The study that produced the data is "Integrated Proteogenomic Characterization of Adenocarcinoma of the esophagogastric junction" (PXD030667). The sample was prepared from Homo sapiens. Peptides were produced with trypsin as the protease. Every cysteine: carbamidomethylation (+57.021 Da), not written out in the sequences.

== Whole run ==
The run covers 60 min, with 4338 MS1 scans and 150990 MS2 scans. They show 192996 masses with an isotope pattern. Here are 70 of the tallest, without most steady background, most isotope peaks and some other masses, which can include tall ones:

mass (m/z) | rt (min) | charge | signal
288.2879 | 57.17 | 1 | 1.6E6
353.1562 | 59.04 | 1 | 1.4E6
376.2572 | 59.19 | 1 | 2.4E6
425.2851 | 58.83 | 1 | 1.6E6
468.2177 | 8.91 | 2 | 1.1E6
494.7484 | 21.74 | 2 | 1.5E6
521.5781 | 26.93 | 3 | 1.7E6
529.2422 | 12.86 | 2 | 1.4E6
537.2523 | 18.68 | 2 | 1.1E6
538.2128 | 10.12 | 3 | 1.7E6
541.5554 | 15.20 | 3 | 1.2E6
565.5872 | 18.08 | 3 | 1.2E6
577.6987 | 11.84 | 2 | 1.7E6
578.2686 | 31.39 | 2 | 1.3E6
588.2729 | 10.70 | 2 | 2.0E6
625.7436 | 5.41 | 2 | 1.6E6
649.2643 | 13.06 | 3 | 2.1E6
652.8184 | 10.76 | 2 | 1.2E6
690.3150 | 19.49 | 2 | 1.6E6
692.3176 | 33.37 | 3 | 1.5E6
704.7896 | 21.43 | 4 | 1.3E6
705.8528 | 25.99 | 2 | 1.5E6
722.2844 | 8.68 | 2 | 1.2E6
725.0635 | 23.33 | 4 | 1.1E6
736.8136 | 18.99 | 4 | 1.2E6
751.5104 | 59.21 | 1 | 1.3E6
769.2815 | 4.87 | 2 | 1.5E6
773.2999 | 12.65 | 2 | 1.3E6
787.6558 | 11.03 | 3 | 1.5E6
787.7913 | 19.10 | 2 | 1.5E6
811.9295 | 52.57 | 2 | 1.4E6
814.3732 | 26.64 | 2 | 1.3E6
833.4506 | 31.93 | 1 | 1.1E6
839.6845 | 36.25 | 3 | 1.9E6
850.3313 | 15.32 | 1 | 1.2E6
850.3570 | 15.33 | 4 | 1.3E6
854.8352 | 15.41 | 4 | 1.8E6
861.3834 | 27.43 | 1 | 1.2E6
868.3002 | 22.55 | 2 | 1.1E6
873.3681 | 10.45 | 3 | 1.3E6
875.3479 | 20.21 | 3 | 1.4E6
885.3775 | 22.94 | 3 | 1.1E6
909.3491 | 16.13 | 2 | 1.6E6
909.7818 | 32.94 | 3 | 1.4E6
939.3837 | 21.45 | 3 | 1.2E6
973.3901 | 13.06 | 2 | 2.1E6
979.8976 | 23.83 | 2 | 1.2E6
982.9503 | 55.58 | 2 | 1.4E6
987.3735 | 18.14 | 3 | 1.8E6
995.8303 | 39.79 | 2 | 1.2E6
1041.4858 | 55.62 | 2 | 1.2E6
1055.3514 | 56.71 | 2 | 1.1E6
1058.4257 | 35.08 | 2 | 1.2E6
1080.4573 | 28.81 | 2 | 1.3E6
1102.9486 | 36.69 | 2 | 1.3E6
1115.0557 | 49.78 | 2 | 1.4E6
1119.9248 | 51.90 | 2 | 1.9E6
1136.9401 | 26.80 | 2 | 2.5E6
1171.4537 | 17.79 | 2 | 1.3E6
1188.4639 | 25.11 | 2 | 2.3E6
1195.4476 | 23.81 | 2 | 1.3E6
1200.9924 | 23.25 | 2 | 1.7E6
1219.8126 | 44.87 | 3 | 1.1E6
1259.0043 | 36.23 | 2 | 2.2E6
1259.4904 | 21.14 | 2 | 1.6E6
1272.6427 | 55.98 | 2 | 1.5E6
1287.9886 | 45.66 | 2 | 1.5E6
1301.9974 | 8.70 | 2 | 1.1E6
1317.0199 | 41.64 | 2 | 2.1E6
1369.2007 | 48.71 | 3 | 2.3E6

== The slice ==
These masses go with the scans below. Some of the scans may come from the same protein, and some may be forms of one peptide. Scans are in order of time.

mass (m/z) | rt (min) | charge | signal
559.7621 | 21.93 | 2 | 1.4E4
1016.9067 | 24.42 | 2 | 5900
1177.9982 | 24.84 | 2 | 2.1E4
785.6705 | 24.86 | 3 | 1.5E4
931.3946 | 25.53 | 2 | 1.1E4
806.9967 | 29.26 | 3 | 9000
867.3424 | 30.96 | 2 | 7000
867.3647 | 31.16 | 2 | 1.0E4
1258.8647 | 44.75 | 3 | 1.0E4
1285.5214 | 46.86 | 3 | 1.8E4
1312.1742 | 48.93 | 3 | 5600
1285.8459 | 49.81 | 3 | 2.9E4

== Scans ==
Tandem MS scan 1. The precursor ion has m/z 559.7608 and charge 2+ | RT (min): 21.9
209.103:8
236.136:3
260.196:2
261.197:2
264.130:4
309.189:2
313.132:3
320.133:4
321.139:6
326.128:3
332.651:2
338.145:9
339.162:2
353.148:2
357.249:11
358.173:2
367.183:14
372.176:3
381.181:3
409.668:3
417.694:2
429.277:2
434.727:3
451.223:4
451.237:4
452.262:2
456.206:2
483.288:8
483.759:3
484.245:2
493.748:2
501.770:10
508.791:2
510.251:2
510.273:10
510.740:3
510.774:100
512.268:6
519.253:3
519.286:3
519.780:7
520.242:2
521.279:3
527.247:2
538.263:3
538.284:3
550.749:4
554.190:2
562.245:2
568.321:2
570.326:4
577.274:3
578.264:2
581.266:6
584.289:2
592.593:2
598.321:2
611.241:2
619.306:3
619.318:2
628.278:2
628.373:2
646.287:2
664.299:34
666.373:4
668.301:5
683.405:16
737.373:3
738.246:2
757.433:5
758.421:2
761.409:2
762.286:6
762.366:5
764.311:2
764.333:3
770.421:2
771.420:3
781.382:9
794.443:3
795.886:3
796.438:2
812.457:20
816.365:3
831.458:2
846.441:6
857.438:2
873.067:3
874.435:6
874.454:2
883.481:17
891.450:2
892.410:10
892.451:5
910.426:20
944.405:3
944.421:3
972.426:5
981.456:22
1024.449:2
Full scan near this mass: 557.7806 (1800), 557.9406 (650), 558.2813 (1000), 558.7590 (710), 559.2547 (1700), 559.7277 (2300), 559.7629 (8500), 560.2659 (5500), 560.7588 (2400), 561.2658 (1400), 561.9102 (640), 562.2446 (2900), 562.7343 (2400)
Putative peptide: HAELSGS(ph)PLK (99%)
Protein: Metastasis-associated protein MTA3 (MTA3, Q9BTC8)
Peak assignments: 209.10 = b2 | 260.20 = y2 | 320.13 = b3-H2O | 332.65 = b7-H3PO4^2 | 338.15 = b3 | 357.25 = y3 | 381.18 = b8-H3PO4^2 | 451.24 = b4 | 483.29 = y5-H3PO4 | 510.77 = parent-H3PO4^2 | 520.24 = b5-H2O | 538.26 = b5 | 570.33 = y6-H3PO4 | 577.27 = b6-H2O | 581.27 = y5 | 664.30 = b7-H3PO4 | 668.30 = y6 | 683.41 = y7-H3PO4 | 762.29 = b7 | 781.38 = y7 | 812.46 = y8-H3PO4 | 874.44 = b9-H3PO4 | 883.48 = y9-H3PO4 | 892.41 = y8-H2O | 910.43 = y8 | 944.42 = a9 | 972.43 = b9 | 981.46 = y9

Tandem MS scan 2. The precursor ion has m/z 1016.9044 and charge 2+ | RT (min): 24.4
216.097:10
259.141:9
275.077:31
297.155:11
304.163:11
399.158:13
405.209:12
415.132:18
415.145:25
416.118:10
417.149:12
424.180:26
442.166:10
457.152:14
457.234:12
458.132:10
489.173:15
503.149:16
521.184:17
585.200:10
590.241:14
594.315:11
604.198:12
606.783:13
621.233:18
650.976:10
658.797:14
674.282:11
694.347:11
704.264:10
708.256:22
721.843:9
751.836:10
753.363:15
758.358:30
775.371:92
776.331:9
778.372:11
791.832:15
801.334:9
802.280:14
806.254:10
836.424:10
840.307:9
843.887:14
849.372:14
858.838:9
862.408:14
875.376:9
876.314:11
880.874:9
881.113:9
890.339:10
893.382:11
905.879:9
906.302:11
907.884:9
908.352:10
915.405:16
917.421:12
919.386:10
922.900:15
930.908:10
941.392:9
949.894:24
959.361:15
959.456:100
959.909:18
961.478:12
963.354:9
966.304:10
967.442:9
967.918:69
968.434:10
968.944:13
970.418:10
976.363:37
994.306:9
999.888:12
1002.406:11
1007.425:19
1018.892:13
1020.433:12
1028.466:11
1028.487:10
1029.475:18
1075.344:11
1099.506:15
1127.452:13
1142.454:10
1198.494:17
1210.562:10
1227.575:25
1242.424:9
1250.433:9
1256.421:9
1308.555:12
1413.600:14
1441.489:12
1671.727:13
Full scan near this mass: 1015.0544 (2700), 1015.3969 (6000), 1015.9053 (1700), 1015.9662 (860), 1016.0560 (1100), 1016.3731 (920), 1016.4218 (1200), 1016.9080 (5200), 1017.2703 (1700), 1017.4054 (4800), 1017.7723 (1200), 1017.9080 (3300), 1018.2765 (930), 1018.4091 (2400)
Putative peptide: NCSASTSQAS(ph)PSPCITER (99%)
Protein: a variant or close relative of ADP-ribosylation factor-like protein 6-interacting protein 4 (ARL6IP4, Q66PJ3)
Peak assignments: 216.10 = int SQ | 275.08 = b2 | 304.16 = y2 | 405.21 = y3 | 415.15 = b4-H2O | 416.12 = b4-NH3 | 503.15 = b5-NH3 | 590.24 = y10-H2O^2 | 604.20 = b6-NH3 | 621.23 = b6 | 708.26 = b7 | 751.84 = y14-H3PO4^2 | 758.36 = y6-NH3 | 775.37 = y6 | 791.83 = y14-H2O^2 | 862.41 = y7 | 890.34 = b9-NH3 | 959.46 = y8 | 967.92 = parent-H3PO4^2 | 976.36 = b10-H3PO4 | 1028.49 = y9-H3PO4 | 1099.51 = y10-H3PO4 | 1227.58 = y11-H3PO4 | 1308.56 = y11-NH3 | 1671.73 = y15

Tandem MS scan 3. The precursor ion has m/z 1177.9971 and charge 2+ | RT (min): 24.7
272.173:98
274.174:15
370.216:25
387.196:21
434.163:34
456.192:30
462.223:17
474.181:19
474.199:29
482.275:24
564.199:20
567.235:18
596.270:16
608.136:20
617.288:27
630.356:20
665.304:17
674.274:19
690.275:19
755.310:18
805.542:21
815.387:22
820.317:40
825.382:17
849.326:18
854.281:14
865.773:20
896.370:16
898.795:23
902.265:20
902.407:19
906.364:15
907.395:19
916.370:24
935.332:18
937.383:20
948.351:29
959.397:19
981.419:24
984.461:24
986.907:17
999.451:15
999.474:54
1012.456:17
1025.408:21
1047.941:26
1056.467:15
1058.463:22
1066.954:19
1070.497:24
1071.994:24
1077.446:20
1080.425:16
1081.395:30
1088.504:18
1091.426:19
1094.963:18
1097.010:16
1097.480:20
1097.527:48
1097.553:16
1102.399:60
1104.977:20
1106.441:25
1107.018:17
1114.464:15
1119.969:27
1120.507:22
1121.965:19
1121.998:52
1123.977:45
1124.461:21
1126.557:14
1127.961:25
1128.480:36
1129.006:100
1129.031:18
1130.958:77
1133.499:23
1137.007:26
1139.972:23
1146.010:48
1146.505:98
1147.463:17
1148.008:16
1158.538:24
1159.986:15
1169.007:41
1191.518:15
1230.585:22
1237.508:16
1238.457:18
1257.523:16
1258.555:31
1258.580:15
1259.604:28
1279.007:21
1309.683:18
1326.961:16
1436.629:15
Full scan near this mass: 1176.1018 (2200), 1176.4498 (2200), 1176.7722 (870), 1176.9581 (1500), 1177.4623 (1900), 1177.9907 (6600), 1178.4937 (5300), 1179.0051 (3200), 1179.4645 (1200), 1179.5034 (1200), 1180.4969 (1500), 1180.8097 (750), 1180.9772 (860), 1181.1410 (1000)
Putative peptide: M(ox)PTQSEEEKLS(ph)PSPTTEDPR (90%)
Protein: Metastasis-associated protein MTA3 (MTA3, Q9BTC8)
Peak assignments: 272.17 = y2 | 387.20 = y3 | 456.19 = b4-H2O | 474.18 = int QSEE | 474.20 = b4 | 617.29 = y5 | 690.28 = b6 | 815.39 = y7 | 902.41 = y8 | 948.35 = b8 | 999.47 = y9 | 1012.46 = b9-CH4SO | 1058.46 = b9-H2O | 1129.01 = parent-H3PO4^2 | 1146.01 = parent-CH4SO^2 | 1146.51 = parent-CH4SO^2 13C | 1169.01 = parent-H2O^2 | 1258.56 = b11-H3PO4 | 1309.68 = y12-H3PO4

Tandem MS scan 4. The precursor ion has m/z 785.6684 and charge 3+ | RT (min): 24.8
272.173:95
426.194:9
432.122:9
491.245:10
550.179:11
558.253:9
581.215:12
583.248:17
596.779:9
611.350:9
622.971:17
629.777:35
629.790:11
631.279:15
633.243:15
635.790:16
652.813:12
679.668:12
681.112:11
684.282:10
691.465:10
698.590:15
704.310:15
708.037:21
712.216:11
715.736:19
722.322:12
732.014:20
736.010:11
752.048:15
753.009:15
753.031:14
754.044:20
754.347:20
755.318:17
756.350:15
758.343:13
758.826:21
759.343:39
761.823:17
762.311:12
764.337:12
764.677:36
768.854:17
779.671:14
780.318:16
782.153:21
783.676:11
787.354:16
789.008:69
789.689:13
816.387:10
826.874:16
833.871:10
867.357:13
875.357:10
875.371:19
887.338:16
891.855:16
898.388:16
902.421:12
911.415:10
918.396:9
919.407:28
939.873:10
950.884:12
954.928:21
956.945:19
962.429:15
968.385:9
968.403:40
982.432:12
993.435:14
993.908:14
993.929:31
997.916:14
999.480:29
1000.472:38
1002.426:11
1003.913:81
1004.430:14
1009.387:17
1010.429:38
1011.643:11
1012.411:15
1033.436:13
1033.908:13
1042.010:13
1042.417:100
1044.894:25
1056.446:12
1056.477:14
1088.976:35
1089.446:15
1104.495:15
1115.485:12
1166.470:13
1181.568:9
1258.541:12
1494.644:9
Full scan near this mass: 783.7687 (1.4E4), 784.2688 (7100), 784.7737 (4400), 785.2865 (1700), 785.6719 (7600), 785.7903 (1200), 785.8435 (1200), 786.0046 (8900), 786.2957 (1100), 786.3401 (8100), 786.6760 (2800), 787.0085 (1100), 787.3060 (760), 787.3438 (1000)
The same neutral mass as scan 3, at another charge and at about the same time. Shared peaks include that scan's y2, y8 and y9.
Putative peptide: M(ox)PTQSEEEKLS(ph)PSPTTEDPR (90%)
Protein: Metastasis-associated protein MTA3 (MTA3, Q9BTC8)
Peak assignments: 272.17 = y2 | 629.79 = b11-H3PO4^2 | 631.28 = y11-H2O^2 | 704.31 = y18^3 | 753.01 = parent-H3PO4^3 | 761.82 = b13-H2O^2 | 762.31 = b13-NH3^2 | 768.85 = y13^2 | 779.67 = parent-H2O^3 | 902.42 = y8 | 993.44 = b18-H3PO4^2 | 993.93 = b18-H3PO4^2 13C | 999.48 = y9 | 1033.91 = b18-NH3^2 | 1042.42 = b18^2 | 1104.50 = y19^2 | 1166.47 = y10

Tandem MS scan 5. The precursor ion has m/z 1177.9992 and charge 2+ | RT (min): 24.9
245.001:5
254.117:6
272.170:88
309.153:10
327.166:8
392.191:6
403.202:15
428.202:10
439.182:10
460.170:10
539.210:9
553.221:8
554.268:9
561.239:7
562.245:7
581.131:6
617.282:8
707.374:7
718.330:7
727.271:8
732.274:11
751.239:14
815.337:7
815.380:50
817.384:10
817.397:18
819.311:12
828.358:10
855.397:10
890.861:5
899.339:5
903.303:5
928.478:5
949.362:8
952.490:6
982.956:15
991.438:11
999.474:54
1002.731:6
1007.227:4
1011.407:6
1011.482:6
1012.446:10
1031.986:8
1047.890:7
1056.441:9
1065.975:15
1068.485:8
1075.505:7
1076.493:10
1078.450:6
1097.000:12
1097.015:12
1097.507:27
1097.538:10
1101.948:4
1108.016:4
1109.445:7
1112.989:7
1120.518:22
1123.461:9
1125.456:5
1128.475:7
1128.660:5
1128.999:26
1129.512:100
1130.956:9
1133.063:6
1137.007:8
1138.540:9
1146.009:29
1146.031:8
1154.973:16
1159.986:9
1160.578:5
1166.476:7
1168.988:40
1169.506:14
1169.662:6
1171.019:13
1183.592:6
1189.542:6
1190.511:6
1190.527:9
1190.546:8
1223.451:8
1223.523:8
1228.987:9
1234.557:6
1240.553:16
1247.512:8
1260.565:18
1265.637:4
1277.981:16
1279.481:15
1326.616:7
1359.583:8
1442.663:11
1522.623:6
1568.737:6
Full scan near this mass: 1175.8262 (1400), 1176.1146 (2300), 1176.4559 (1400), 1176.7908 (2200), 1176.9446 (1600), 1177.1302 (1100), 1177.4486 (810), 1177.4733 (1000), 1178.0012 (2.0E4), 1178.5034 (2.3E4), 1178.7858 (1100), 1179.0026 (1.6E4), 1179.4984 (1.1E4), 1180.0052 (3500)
Same neutral mass as scan 4, at another charge and at about the same time. Recurring here: scan 4's y2, y9 and y10.
Putative peptide: M(ox)PTQSEEEKLS(ph)PSPTTEDPR (90%)
Protein: Metastasis-associated protein MTA3 (MTA3, Q9BTC8)
Peak assignments: 272.17 = y2 | 309.15 = int PTQ-H2O | 327.17 = int PTQ | 561.24 = b5 | 617.28 = y5 | 718.33 = y6 | 815.38 = y7 | 819.31 = b7 | 999.47 = y9 | 1012.45 = b9-CH4SO | 1068.49 = y10-H3PO4 | 1129.00 = parent-H3PO4^2 | 1166.48 = y10 | 1168.99 = parent-H2O^2 | 1169.51 = parent-NH3^2 | 1189.54 = b10 | 1190.55 = b10 13C | 1442.66 = b13-H3PO4 | 1522.62 = b13-H2O

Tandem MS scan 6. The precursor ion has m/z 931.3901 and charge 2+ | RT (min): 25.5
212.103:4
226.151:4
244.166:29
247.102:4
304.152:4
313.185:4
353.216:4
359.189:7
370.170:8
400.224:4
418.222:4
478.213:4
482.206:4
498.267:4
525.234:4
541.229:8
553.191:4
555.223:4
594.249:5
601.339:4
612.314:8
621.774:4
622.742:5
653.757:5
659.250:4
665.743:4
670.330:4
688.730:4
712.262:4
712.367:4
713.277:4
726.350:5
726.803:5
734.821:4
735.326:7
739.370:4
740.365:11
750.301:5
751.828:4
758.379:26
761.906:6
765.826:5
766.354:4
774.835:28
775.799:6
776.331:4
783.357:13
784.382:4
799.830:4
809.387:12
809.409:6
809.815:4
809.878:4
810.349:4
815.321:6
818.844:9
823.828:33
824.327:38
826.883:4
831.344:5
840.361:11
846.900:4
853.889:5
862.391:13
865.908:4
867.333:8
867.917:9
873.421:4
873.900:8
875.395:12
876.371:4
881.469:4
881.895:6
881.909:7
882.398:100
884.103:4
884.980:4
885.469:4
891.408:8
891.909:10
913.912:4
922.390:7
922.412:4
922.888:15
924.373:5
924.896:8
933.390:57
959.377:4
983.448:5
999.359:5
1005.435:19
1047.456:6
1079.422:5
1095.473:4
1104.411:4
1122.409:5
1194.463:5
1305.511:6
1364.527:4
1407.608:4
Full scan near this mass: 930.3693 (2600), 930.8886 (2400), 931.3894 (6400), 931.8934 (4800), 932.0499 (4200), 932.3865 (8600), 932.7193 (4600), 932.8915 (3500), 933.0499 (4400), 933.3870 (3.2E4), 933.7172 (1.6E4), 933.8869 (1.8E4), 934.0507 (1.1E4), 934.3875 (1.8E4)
Putative peptide: KSPGGAGGGAS(ph)GDGGFYDPK (99%)
Protein: Isoform Alpha of Nectin-2 (NECTIN2, Q92692-2)
Peak assignments: 212.10 = int PGG | 244.17 = y2 | 313.19 = b3 | 359.19 = y3 | 498.27 = b6 | 553.19 = y10-NH3^2 | 612.31 = b8 | 621.77 = b16-H3PO4^2 | 726.35 = y6 | 740.37 = b10 | 766.35 = y7-NH3 | 774.84 = y18-H3PO4^2 | 783.36 = y7 | 809.39 = b11-H3PO4 | 809.82 = b18^2 | 815.32 = y18-NH3^2 | 823.83 = y18^2 | 824.33 = y18^2 13C | 867.33 = y19^2 | 882.40 = parent-H3PO4^2 | 922.39 = parent-H2O^2 | 922.89 = parent-NH3^2 | 1079.42 = b13 | 1095.47 = b15-H3PO4 | 1104.41 = y10-H2O | 1122.41 = y10 | 1364.53 = y14

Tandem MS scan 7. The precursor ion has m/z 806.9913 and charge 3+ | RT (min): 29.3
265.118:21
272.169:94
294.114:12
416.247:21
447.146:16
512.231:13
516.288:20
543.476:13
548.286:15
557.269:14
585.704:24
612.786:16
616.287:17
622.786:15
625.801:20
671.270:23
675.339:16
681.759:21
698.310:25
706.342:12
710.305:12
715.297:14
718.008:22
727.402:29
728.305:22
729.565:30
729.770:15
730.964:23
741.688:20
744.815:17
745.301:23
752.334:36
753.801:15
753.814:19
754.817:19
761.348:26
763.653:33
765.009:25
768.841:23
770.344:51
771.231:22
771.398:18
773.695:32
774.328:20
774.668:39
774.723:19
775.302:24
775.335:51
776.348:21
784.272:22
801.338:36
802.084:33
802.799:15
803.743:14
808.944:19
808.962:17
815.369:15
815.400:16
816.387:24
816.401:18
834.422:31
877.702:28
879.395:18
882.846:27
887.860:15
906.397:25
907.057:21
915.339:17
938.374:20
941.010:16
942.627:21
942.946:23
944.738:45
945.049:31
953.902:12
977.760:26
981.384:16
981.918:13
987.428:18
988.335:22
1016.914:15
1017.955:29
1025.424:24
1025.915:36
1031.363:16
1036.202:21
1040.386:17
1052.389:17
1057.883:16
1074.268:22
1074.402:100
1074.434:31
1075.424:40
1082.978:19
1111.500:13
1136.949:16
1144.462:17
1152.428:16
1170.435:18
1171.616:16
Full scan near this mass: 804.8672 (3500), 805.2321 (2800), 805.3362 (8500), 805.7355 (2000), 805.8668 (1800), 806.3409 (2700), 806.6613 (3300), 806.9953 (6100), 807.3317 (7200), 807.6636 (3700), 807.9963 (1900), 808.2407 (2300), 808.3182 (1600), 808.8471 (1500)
Putative peptide: MPTQSEEEKLS(ph)PS(ph)PTTEDPR (60%); else MPTQS(ph)EEEKLS(ph)PSPTTEDPR (10%); else MPTQS(ph)EEEKLSPS(ph)PTTEDPR (10%)
The peaks do not settle the modification site.
Protein: Metastasis-associated protein MTA3 (MTA3, Q9BTC8), if the peptide is right
Peak assignments (first sequence): 272.17 = y2 | 730.96 = y18^3 | 753.81 = b13-H3PO4^2 | 774.33 = parent-H3PO4^3 | 774.67 = parent-H3PO4^3 13C | 802.80 = b13^2 | 915.34 = b8-NH3 | 981.38 = y16^2 | 1025.42 = b18-H3PO4^2 | 1074.40 = b18^2 | 1144.46 = y19^2

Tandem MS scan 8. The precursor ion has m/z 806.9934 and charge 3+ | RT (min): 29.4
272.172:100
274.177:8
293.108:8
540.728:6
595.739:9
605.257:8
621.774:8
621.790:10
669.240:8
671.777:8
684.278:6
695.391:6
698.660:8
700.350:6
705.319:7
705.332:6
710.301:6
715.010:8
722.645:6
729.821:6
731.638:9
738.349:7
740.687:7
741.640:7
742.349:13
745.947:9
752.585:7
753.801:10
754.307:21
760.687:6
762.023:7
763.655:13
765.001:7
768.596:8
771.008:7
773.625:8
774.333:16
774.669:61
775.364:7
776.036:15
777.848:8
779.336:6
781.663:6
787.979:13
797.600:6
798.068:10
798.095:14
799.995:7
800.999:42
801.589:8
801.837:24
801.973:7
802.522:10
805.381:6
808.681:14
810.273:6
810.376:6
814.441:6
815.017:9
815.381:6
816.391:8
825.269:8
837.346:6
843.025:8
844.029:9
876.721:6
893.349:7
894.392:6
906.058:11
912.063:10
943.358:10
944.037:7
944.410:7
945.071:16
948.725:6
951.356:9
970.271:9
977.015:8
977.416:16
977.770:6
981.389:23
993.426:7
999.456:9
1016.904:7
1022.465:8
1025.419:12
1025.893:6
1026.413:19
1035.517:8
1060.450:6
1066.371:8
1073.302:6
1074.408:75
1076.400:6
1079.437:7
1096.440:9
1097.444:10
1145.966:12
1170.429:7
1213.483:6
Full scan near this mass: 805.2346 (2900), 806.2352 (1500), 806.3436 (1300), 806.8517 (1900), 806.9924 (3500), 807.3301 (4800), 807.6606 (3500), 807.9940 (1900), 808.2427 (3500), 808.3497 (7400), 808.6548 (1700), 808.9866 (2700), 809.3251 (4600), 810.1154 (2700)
Putative peptide: MPTQSEEEKLS(ph)PS(ph)PTTEDPR (75%)
Protein: Metastasis-associated protein MTA3 (MTA3, Q9BTC8), if the peptide is right
Peak assignments: 272.17 = y2 | 621.79 = b11-H3PO4^2 | 710.30 = b12-H2O^2 | 753.80 = b13-H3PO4^2 | 774.33 = parent-H3PO4^3 | 801.00 = parent-H2O^3 | 815.38 = y7 | 893.35 = b15-NH3^2 | 943.36 = b16-H2O^2 | 981.39 = y16^2 | 1016.90 = b17^2 | 1025.42 = b18-H3PO4^2 | 1060.45 = b9 | 1074.41 = b18^2 | 1079.44 = y9

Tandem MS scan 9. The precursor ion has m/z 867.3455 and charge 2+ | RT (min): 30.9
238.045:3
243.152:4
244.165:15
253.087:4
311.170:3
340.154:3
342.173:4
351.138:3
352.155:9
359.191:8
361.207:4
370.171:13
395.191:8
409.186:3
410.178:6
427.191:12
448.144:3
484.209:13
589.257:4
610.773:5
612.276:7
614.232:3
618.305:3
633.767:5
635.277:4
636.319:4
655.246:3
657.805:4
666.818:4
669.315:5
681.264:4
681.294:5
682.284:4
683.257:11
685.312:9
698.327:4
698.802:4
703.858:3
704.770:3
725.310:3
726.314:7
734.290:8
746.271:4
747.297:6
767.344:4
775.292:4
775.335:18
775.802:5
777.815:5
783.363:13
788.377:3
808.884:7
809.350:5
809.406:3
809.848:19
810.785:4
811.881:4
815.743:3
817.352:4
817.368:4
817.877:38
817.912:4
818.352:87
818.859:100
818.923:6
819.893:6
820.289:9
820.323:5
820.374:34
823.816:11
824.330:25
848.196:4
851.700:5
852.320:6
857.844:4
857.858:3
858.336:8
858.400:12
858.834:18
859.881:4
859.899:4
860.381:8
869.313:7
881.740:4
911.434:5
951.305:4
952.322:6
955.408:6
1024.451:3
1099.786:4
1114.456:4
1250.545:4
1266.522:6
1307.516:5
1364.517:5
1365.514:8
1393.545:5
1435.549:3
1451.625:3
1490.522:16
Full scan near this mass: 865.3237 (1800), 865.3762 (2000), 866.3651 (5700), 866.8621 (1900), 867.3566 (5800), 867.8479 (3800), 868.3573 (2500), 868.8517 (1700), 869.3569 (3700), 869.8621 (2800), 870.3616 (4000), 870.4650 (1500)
Compared with scan 6, this peptide measures about 128.09 Da lighter. Recurring here: scan 6's y2, y3, y7, y14 and y18^2. Moved by the same mass: scan 6's b6 to 370.17 (b5 here), b10 to 612.28 (b9 here).
Putative peptide: SPGGAGGGAS(ph)GDGGFYDPK (99%)
Protein: Isoform Alpha of Nectin-2 (NECTIN2, Q92692-2)
Peak assignments: 244.17 = y2 | 342.17 = a5 | 352.16 = b5-H2O | 359.19 = y3 | 370.17 = b5 | 409.19 = b6-H2O | 427.19 = b6 | 484.21 = b7 | 612.28 = b9 | 633.77 = y14-H3PO4^2 | 669.32 = y5 | 681.29 = b10-H3PO4 | 726.31 = y17-H3PO4^2 | 775.29 = y17^2 | 783.36 = y7 | 818.35 = parent-H3PO4^2 | 818.86 = parent-H3PO4^2 13C | 823.82 = y18^2 | 858.34 = parent-H2O^2 | 858.83 = parent-NH3^2 | 951.31 = b12 | 955.41 = y9 | 1024.45 = y10-H3PO4 | 1114.46 = b15-H3PO4 | 1266.52 = y14-H3PO4 | 1307.52 = y13 | 1364.52 = y14 | 1365.51 = y14 13C | 1435.55 = y15 | 1451.63 = y17-H3PO4 | 1490.52 = b17

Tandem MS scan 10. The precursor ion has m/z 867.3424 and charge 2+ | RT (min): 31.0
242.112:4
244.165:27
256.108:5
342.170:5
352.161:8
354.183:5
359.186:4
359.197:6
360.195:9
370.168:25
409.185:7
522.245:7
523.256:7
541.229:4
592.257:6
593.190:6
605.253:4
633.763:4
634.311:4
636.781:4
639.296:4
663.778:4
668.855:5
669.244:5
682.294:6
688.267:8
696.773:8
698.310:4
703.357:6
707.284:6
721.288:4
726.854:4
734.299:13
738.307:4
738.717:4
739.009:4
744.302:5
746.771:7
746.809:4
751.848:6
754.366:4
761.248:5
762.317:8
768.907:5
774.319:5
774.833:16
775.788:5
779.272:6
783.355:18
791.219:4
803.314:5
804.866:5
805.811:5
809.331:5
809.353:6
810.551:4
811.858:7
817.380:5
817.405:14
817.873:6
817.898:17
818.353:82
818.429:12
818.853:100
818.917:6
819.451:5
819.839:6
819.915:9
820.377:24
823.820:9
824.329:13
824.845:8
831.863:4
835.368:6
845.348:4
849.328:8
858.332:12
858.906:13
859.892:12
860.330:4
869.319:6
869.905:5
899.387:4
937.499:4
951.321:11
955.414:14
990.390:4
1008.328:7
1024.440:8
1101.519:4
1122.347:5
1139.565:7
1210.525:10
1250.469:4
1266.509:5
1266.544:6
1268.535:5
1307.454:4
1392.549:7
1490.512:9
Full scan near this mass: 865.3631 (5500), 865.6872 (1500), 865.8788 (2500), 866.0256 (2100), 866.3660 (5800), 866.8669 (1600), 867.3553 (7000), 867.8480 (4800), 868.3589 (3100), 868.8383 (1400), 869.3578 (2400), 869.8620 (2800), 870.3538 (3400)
Same precursor as scan 9 and at about the same time. The peaks in common include scan 9's b5, b12, b17, y2, y3, y7, y9 and y18^2.
Putative peptide: SPGGAGGGAS(ph)GDGGFYDPK (99%)
Protein: Isoform Alpha of Nectin-2 (NECTIN2, Q92692-2)
Peak assignments: 242.11 = b3 | 244.17 = y2 | 342.17 = y3-NH3 | 352.16 = b5-H2O | 359.20 = y3 | 370.17 = b5 | 409.19 = b6-H2O | 522.25 = y4 | 541.23 = b8 | 605.25 = y13-H3PO4^2 | 633.76 = y14-H3PO4^2 | 738.31 = b11-H3PO4 | 761.25 = b10-H2O | 774.83 = y18-H3PO4^2 | 779.27 = b10 | 783.36 = y7 | 818.35 = parent-H3PO4^2 | 818.85 = parent-H3PO4^2 13C | 823.82 = y18^2 | 824.33 = y18^2 13C | 858.33 = parent-H2O^2 | 951.32 = b12 | 955.41 = y9 | 1008.33 = b13 | 1024.44 = y10-H3PO4 | 1250.47 = y12 | 1266.54 = y14-H3PO4 | 1392.55 = b17-H3PO4 | 1490.51 = b17

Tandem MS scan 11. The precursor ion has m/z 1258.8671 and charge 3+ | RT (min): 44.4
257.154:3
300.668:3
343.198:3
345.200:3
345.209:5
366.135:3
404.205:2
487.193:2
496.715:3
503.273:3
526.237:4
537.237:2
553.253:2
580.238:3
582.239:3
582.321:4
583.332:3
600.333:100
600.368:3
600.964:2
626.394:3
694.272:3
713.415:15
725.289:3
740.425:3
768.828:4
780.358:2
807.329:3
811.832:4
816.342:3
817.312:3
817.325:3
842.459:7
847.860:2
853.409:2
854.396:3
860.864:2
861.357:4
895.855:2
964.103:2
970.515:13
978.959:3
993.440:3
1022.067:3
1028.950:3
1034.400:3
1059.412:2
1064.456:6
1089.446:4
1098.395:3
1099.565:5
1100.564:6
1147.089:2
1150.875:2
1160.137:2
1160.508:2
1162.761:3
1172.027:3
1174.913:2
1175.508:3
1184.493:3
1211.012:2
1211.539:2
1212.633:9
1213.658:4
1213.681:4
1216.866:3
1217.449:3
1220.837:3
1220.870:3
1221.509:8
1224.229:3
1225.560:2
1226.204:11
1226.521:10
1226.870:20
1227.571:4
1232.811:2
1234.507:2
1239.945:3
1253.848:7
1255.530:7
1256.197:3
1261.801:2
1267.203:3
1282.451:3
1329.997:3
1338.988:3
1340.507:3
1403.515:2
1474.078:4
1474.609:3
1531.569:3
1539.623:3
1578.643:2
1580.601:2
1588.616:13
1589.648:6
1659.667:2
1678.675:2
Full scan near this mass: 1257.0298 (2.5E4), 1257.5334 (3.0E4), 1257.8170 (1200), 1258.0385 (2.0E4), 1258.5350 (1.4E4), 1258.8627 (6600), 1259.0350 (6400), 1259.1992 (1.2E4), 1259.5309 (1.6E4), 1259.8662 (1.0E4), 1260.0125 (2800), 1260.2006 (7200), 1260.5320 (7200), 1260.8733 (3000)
Putative peptide: NGFPHPEPDCNPSEAASEES(ph)NSEIEQEIPVEQK (35%); else NGFPHPEPDCNPSEAASEESNS(ph)EIEQEIPVEQK (30%); else NGFPHPEPDCNPSEAAS(ph)EESNSEIEQEIPVEQK (20%)
The peaks do not settle the modification site.
Protein: Nucleolar RNA helicase 2 (DDX21, Q9NR30)
Peak assignments (first sequence): 300.67 = y5^2 | 404.21 = y3 | 503.27 = y4 | 553.25 = b5 | 582.32 = y5-H2O | 600.33 = y5 | 713.42 = y6 | 725.29 = b13^2 | 816.34 = b15-H2O^2 | 842.46 = y7 | 860.86 = b16^2 | 895.86 = b17-NH3^2 | 970.52 = y8 | 978.96 = y17-H3PO4^2 | 1099.57 = y9 | 1100.56 = y9 13C | 1212.63 = y10 | 1217.45 = b22^2 | 1220.84 = y32^3 | 1226.20 = parent-H3PO4^3 | 1255.53 = y22^2 | 1330.00 = b24-NH3^2 | 1531.57 = b27^2 | 1578.64 = b14

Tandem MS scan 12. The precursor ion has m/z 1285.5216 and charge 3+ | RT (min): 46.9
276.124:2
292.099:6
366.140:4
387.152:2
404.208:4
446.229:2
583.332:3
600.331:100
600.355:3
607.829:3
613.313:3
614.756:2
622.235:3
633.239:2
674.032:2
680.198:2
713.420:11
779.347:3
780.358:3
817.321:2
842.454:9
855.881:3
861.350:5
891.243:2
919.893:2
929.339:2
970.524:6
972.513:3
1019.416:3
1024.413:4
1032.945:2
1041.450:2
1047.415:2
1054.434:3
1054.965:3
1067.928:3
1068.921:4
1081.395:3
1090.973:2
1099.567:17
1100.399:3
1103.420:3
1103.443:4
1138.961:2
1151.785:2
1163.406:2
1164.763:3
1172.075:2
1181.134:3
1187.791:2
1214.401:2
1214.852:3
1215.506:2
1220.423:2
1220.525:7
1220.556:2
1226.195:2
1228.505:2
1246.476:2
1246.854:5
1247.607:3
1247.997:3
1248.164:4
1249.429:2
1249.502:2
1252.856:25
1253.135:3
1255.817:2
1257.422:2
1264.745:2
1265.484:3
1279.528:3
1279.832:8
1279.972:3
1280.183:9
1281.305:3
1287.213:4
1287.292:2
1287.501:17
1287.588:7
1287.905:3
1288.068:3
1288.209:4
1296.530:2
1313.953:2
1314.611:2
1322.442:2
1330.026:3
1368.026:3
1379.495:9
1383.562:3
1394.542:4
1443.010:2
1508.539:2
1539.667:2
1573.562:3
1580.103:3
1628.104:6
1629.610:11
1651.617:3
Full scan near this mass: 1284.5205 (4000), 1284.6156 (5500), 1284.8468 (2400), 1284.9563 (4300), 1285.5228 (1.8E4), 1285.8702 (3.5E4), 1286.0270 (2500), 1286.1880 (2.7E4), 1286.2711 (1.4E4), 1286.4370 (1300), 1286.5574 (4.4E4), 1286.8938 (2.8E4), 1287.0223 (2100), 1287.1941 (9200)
Putative peptide: NGFPHPEPDCNPSEAAS(ph)EESNS(ph)EIEQEIPVEQK (30%); else NGFPHPEPDCNPSEAAS(ph)EES(ph)NSEIEQEIPVEQK (25%); else NGFPHPEPDCNPSEAASEES(ph)NS(ph)EIEQEIPVEQK (15%); else NGFPHPEPDCNPS(ph)EAASEESNS(ph)EIEQEIPVEQK (5%)
The peaks do not settle the modification site.
Protein: Nucleolar RNA helicase 2 (DDX21, Q9NR30), if the peptide is right
Peak assignments (first sequence): 387.15 = int EQE | 404.21 = y3 | 600.33 = y5 | 713.42 = y6 | 779.35 = b7 | 842.45 = y7 | 919.89 = y15^2 | 970.52 = y8 | 1024.41 = b19-H3PO4^2 | 1067.93 = y17^2 | 1099.57 = y9 | 1103.44 = y18^2 | 1138.96 = y19^2 | 1252.86 = parent-H3PO4^3 | 1257.42 = b22^2 | 1265.48 = b11 | 1279.53 = parent-H2O^3 | 1279.83 = parent-NH3^3 | 1383.56 = y24-H3PO4^2 | 1443.01 = b25^2 | 1628.10 = b28^2

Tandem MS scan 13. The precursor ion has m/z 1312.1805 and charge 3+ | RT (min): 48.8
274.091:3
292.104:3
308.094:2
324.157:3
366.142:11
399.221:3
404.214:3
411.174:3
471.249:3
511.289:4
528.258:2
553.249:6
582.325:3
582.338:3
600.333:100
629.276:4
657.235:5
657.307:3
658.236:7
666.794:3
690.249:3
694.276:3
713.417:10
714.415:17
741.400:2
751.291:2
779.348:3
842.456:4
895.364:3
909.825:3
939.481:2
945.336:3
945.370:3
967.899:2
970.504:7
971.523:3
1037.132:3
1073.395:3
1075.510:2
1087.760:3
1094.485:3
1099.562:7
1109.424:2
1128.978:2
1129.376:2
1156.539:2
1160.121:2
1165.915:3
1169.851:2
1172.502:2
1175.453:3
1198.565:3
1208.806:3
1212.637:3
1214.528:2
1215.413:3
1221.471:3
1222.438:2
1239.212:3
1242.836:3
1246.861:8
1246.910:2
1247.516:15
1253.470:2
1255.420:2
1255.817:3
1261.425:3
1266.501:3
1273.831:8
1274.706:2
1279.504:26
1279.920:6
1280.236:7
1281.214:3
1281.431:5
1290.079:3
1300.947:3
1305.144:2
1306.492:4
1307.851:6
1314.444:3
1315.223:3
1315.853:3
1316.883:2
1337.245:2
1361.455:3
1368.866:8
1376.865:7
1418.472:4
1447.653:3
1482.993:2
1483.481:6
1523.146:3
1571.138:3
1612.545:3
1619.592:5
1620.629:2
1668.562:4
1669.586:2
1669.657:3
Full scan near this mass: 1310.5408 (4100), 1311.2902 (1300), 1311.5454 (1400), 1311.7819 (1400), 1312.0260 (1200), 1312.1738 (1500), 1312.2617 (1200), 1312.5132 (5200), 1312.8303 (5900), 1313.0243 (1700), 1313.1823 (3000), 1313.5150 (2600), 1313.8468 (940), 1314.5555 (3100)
Putative peptide: NGFPHPEPDCNPSEAAS(ph)EES(ph)NS(ph)EIEQEIPVEQK (30%); else NGFPHPEPDCNPS(ph)EAASEES(ph)NS(ph)EIEQEIPVEQK (30%); else NGFPHPEPDCNPS(ph)EAAS(ph)EESNS(ph)EIEQEIPVEQK (10%); else NGFPHPEPDCNPS(ph)EAAS(ph)EES(ph)NSEIEQEIPVEQK (10%)
The peaks do not settle the modification site.
Protein: Nucleolar RNA helicase 2 (DDX21, Q9NR30), if the peptide is right
Peak assignments (first sequence): 404.21 = y3 | 553.25 = b5 | 582.33 = y5-H2O | 600.33 = y5 | 713.42 = y6 | 779.35 = b7 | 842.46 = y7 | 895.36 = y14^2 | 970.50 = y8 | 1073.40 = b19^2 | 1099.56 = y9 | 1212.64 = y10 | 1279.50 = parent-H3PO4^3 | 1306.49 = parent-NH3^3 | 1418.47 = b24^2 | 1482.99 = b25^2

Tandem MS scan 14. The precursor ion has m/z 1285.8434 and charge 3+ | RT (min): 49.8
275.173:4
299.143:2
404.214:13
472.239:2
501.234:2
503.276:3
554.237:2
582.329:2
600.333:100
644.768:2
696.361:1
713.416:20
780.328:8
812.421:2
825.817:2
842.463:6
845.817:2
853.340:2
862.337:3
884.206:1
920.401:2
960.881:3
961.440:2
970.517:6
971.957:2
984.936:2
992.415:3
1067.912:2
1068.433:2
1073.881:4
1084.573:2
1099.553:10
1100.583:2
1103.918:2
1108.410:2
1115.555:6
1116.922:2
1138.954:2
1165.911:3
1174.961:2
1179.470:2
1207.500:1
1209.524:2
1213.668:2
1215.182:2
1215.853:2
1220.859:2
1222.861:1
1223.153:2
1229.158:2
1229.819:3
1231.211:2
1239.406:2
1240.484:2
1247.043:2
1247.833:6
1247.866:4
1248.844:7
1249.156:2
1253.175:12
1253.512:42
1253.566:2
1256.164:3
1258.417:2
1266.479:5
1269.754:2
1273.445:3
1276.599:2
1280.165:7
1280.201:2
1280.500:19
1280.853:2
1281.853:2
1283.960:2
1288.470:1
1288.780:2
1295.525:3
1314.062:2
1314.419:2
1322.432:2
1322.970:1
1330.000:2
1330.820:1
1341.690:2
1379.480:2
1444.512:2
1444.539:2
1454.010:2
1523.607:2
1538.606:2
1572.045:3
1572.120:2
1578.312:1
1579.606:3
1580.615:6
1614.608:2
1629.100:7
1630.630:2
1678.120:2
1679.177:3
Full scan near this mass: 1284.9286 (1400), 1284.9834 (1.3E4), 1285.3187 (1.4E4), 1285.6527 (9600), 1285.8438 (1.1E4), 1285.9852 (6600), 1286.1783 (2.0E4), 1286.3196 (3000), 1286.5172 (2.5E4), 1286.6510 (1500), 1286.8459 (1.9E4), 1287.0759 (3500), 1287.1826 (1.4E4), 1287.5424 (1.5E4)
Putative peptide: N(deam)GFPHPEPDCNPSEAAS(ph)EESNS(ph)EIEQEIPVEQK (90%)
Protein: Nucleolar RNA helicase 2 (DDX21, Q9NR30)
Peak assignments: 275.17 = y2 | 404.21 = y3 | 503.28 = y4 | 554.24 = b5 | 582.33 = y5-H2O | 600.33 = y5 | 713.42 = y6 | 780.33 = b7 | 825.82 = b15^2 | 842.46 = y7 | 970.52 = y8 | 992.42 = b9 | 1067.91 = y17^2 | 1068.43 = b20-H3PO4^2 | 1073.88 = b19^2 | 1099.55 = y9 | 1108.41 = b20-H2O^2 | 1138.95 = y19^2 | 1165.91 = b21-NH3^2 | 1179.47 = y30^3 | 1253.18 = parent-H3PO4^3 | 1253.51 = parent-H3PO4^3 13C | 1266.48 = b11 | 1273.45 = b23-H3PO4^2 | 1280.17 = parent-NH3^3 | 1280.50 = parent-NH3^3 13C | 1295.53 = y22^2 | 1322.43 = b23^2 | 1330.00 = b24-H3PO4^2 | 1341.69 = y11 | 1538.61 = y26^2 | 1572.05 = b27^2 | 1579.61 = b14

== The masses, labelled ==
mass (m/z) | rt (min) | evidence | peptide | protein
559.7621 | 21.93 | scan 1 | HAELSGS(ph)PLK | MTA3
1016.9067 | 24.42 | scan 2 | NCSASTSQAS(ph)PSPCITER | a variant or close relative of ARL6IP4
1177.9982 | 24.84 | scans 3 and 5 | M(ox)PTQSEEEKLS(ph)PSPTTEDPR | MTA3
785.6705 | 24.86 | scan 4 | M(ox)PTQSEEEKLS(ph)PSPTTEDPR | MTA3
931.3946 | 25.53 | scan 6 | KSPGGAGGGAS(ph)GDGGFYDPK | NECTIN2
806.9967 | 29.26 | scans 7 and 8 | MPTQSEEEKLS(ph)PS(ph)PTTEDPR (uncertain) | MTA3, if the peptide is right
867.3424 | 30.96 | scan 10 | SPGGAGGGAS(ph)GDGGFYDPK | NECTIN2
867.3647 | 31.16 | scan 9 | SPGGAGGGAS(ph)GDGGFYDPK | NECTIN2
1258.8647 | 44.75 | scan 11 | NGFPHPEPDCNPSEAASEES(ph)NSEIEQEIPVEQK (site uncertain) | DDX21
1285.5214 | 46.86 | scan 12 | NGFPHPEPDCNPSEAAS(ph)EESNS(ph)EIEQEIPVEQK (only a guess) | DDX21, if the peptide is right
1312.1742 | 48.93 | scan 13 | NGFPHPEPDCNPSEAAS(ph)EES(ph)NS(ph)EIEQEIPVEQK (only a guess) | DDX21, if the peptide is right
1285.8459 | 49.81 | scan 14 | N(deam)GFPHPEPDCNPSEAAS(ph)EESNS(ph)EIEQEIPVEQK | DDX21

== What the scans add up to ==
- Scans 1, 3, 4 and 5: 2 peptides of Metastasis-associated protein MTA3 (MTA3, Q9BTC8). These scans cover residues 418-437 and 513-522 of its 594 residues. Scans 7 and 8 may belong here too.
- Scans 6, 9 and 10: 2 peptides of Isoform Alpha of Nectin-2 (NECTIN2, Q92692-2). These scans cover residues 392-411 of its 479 residues.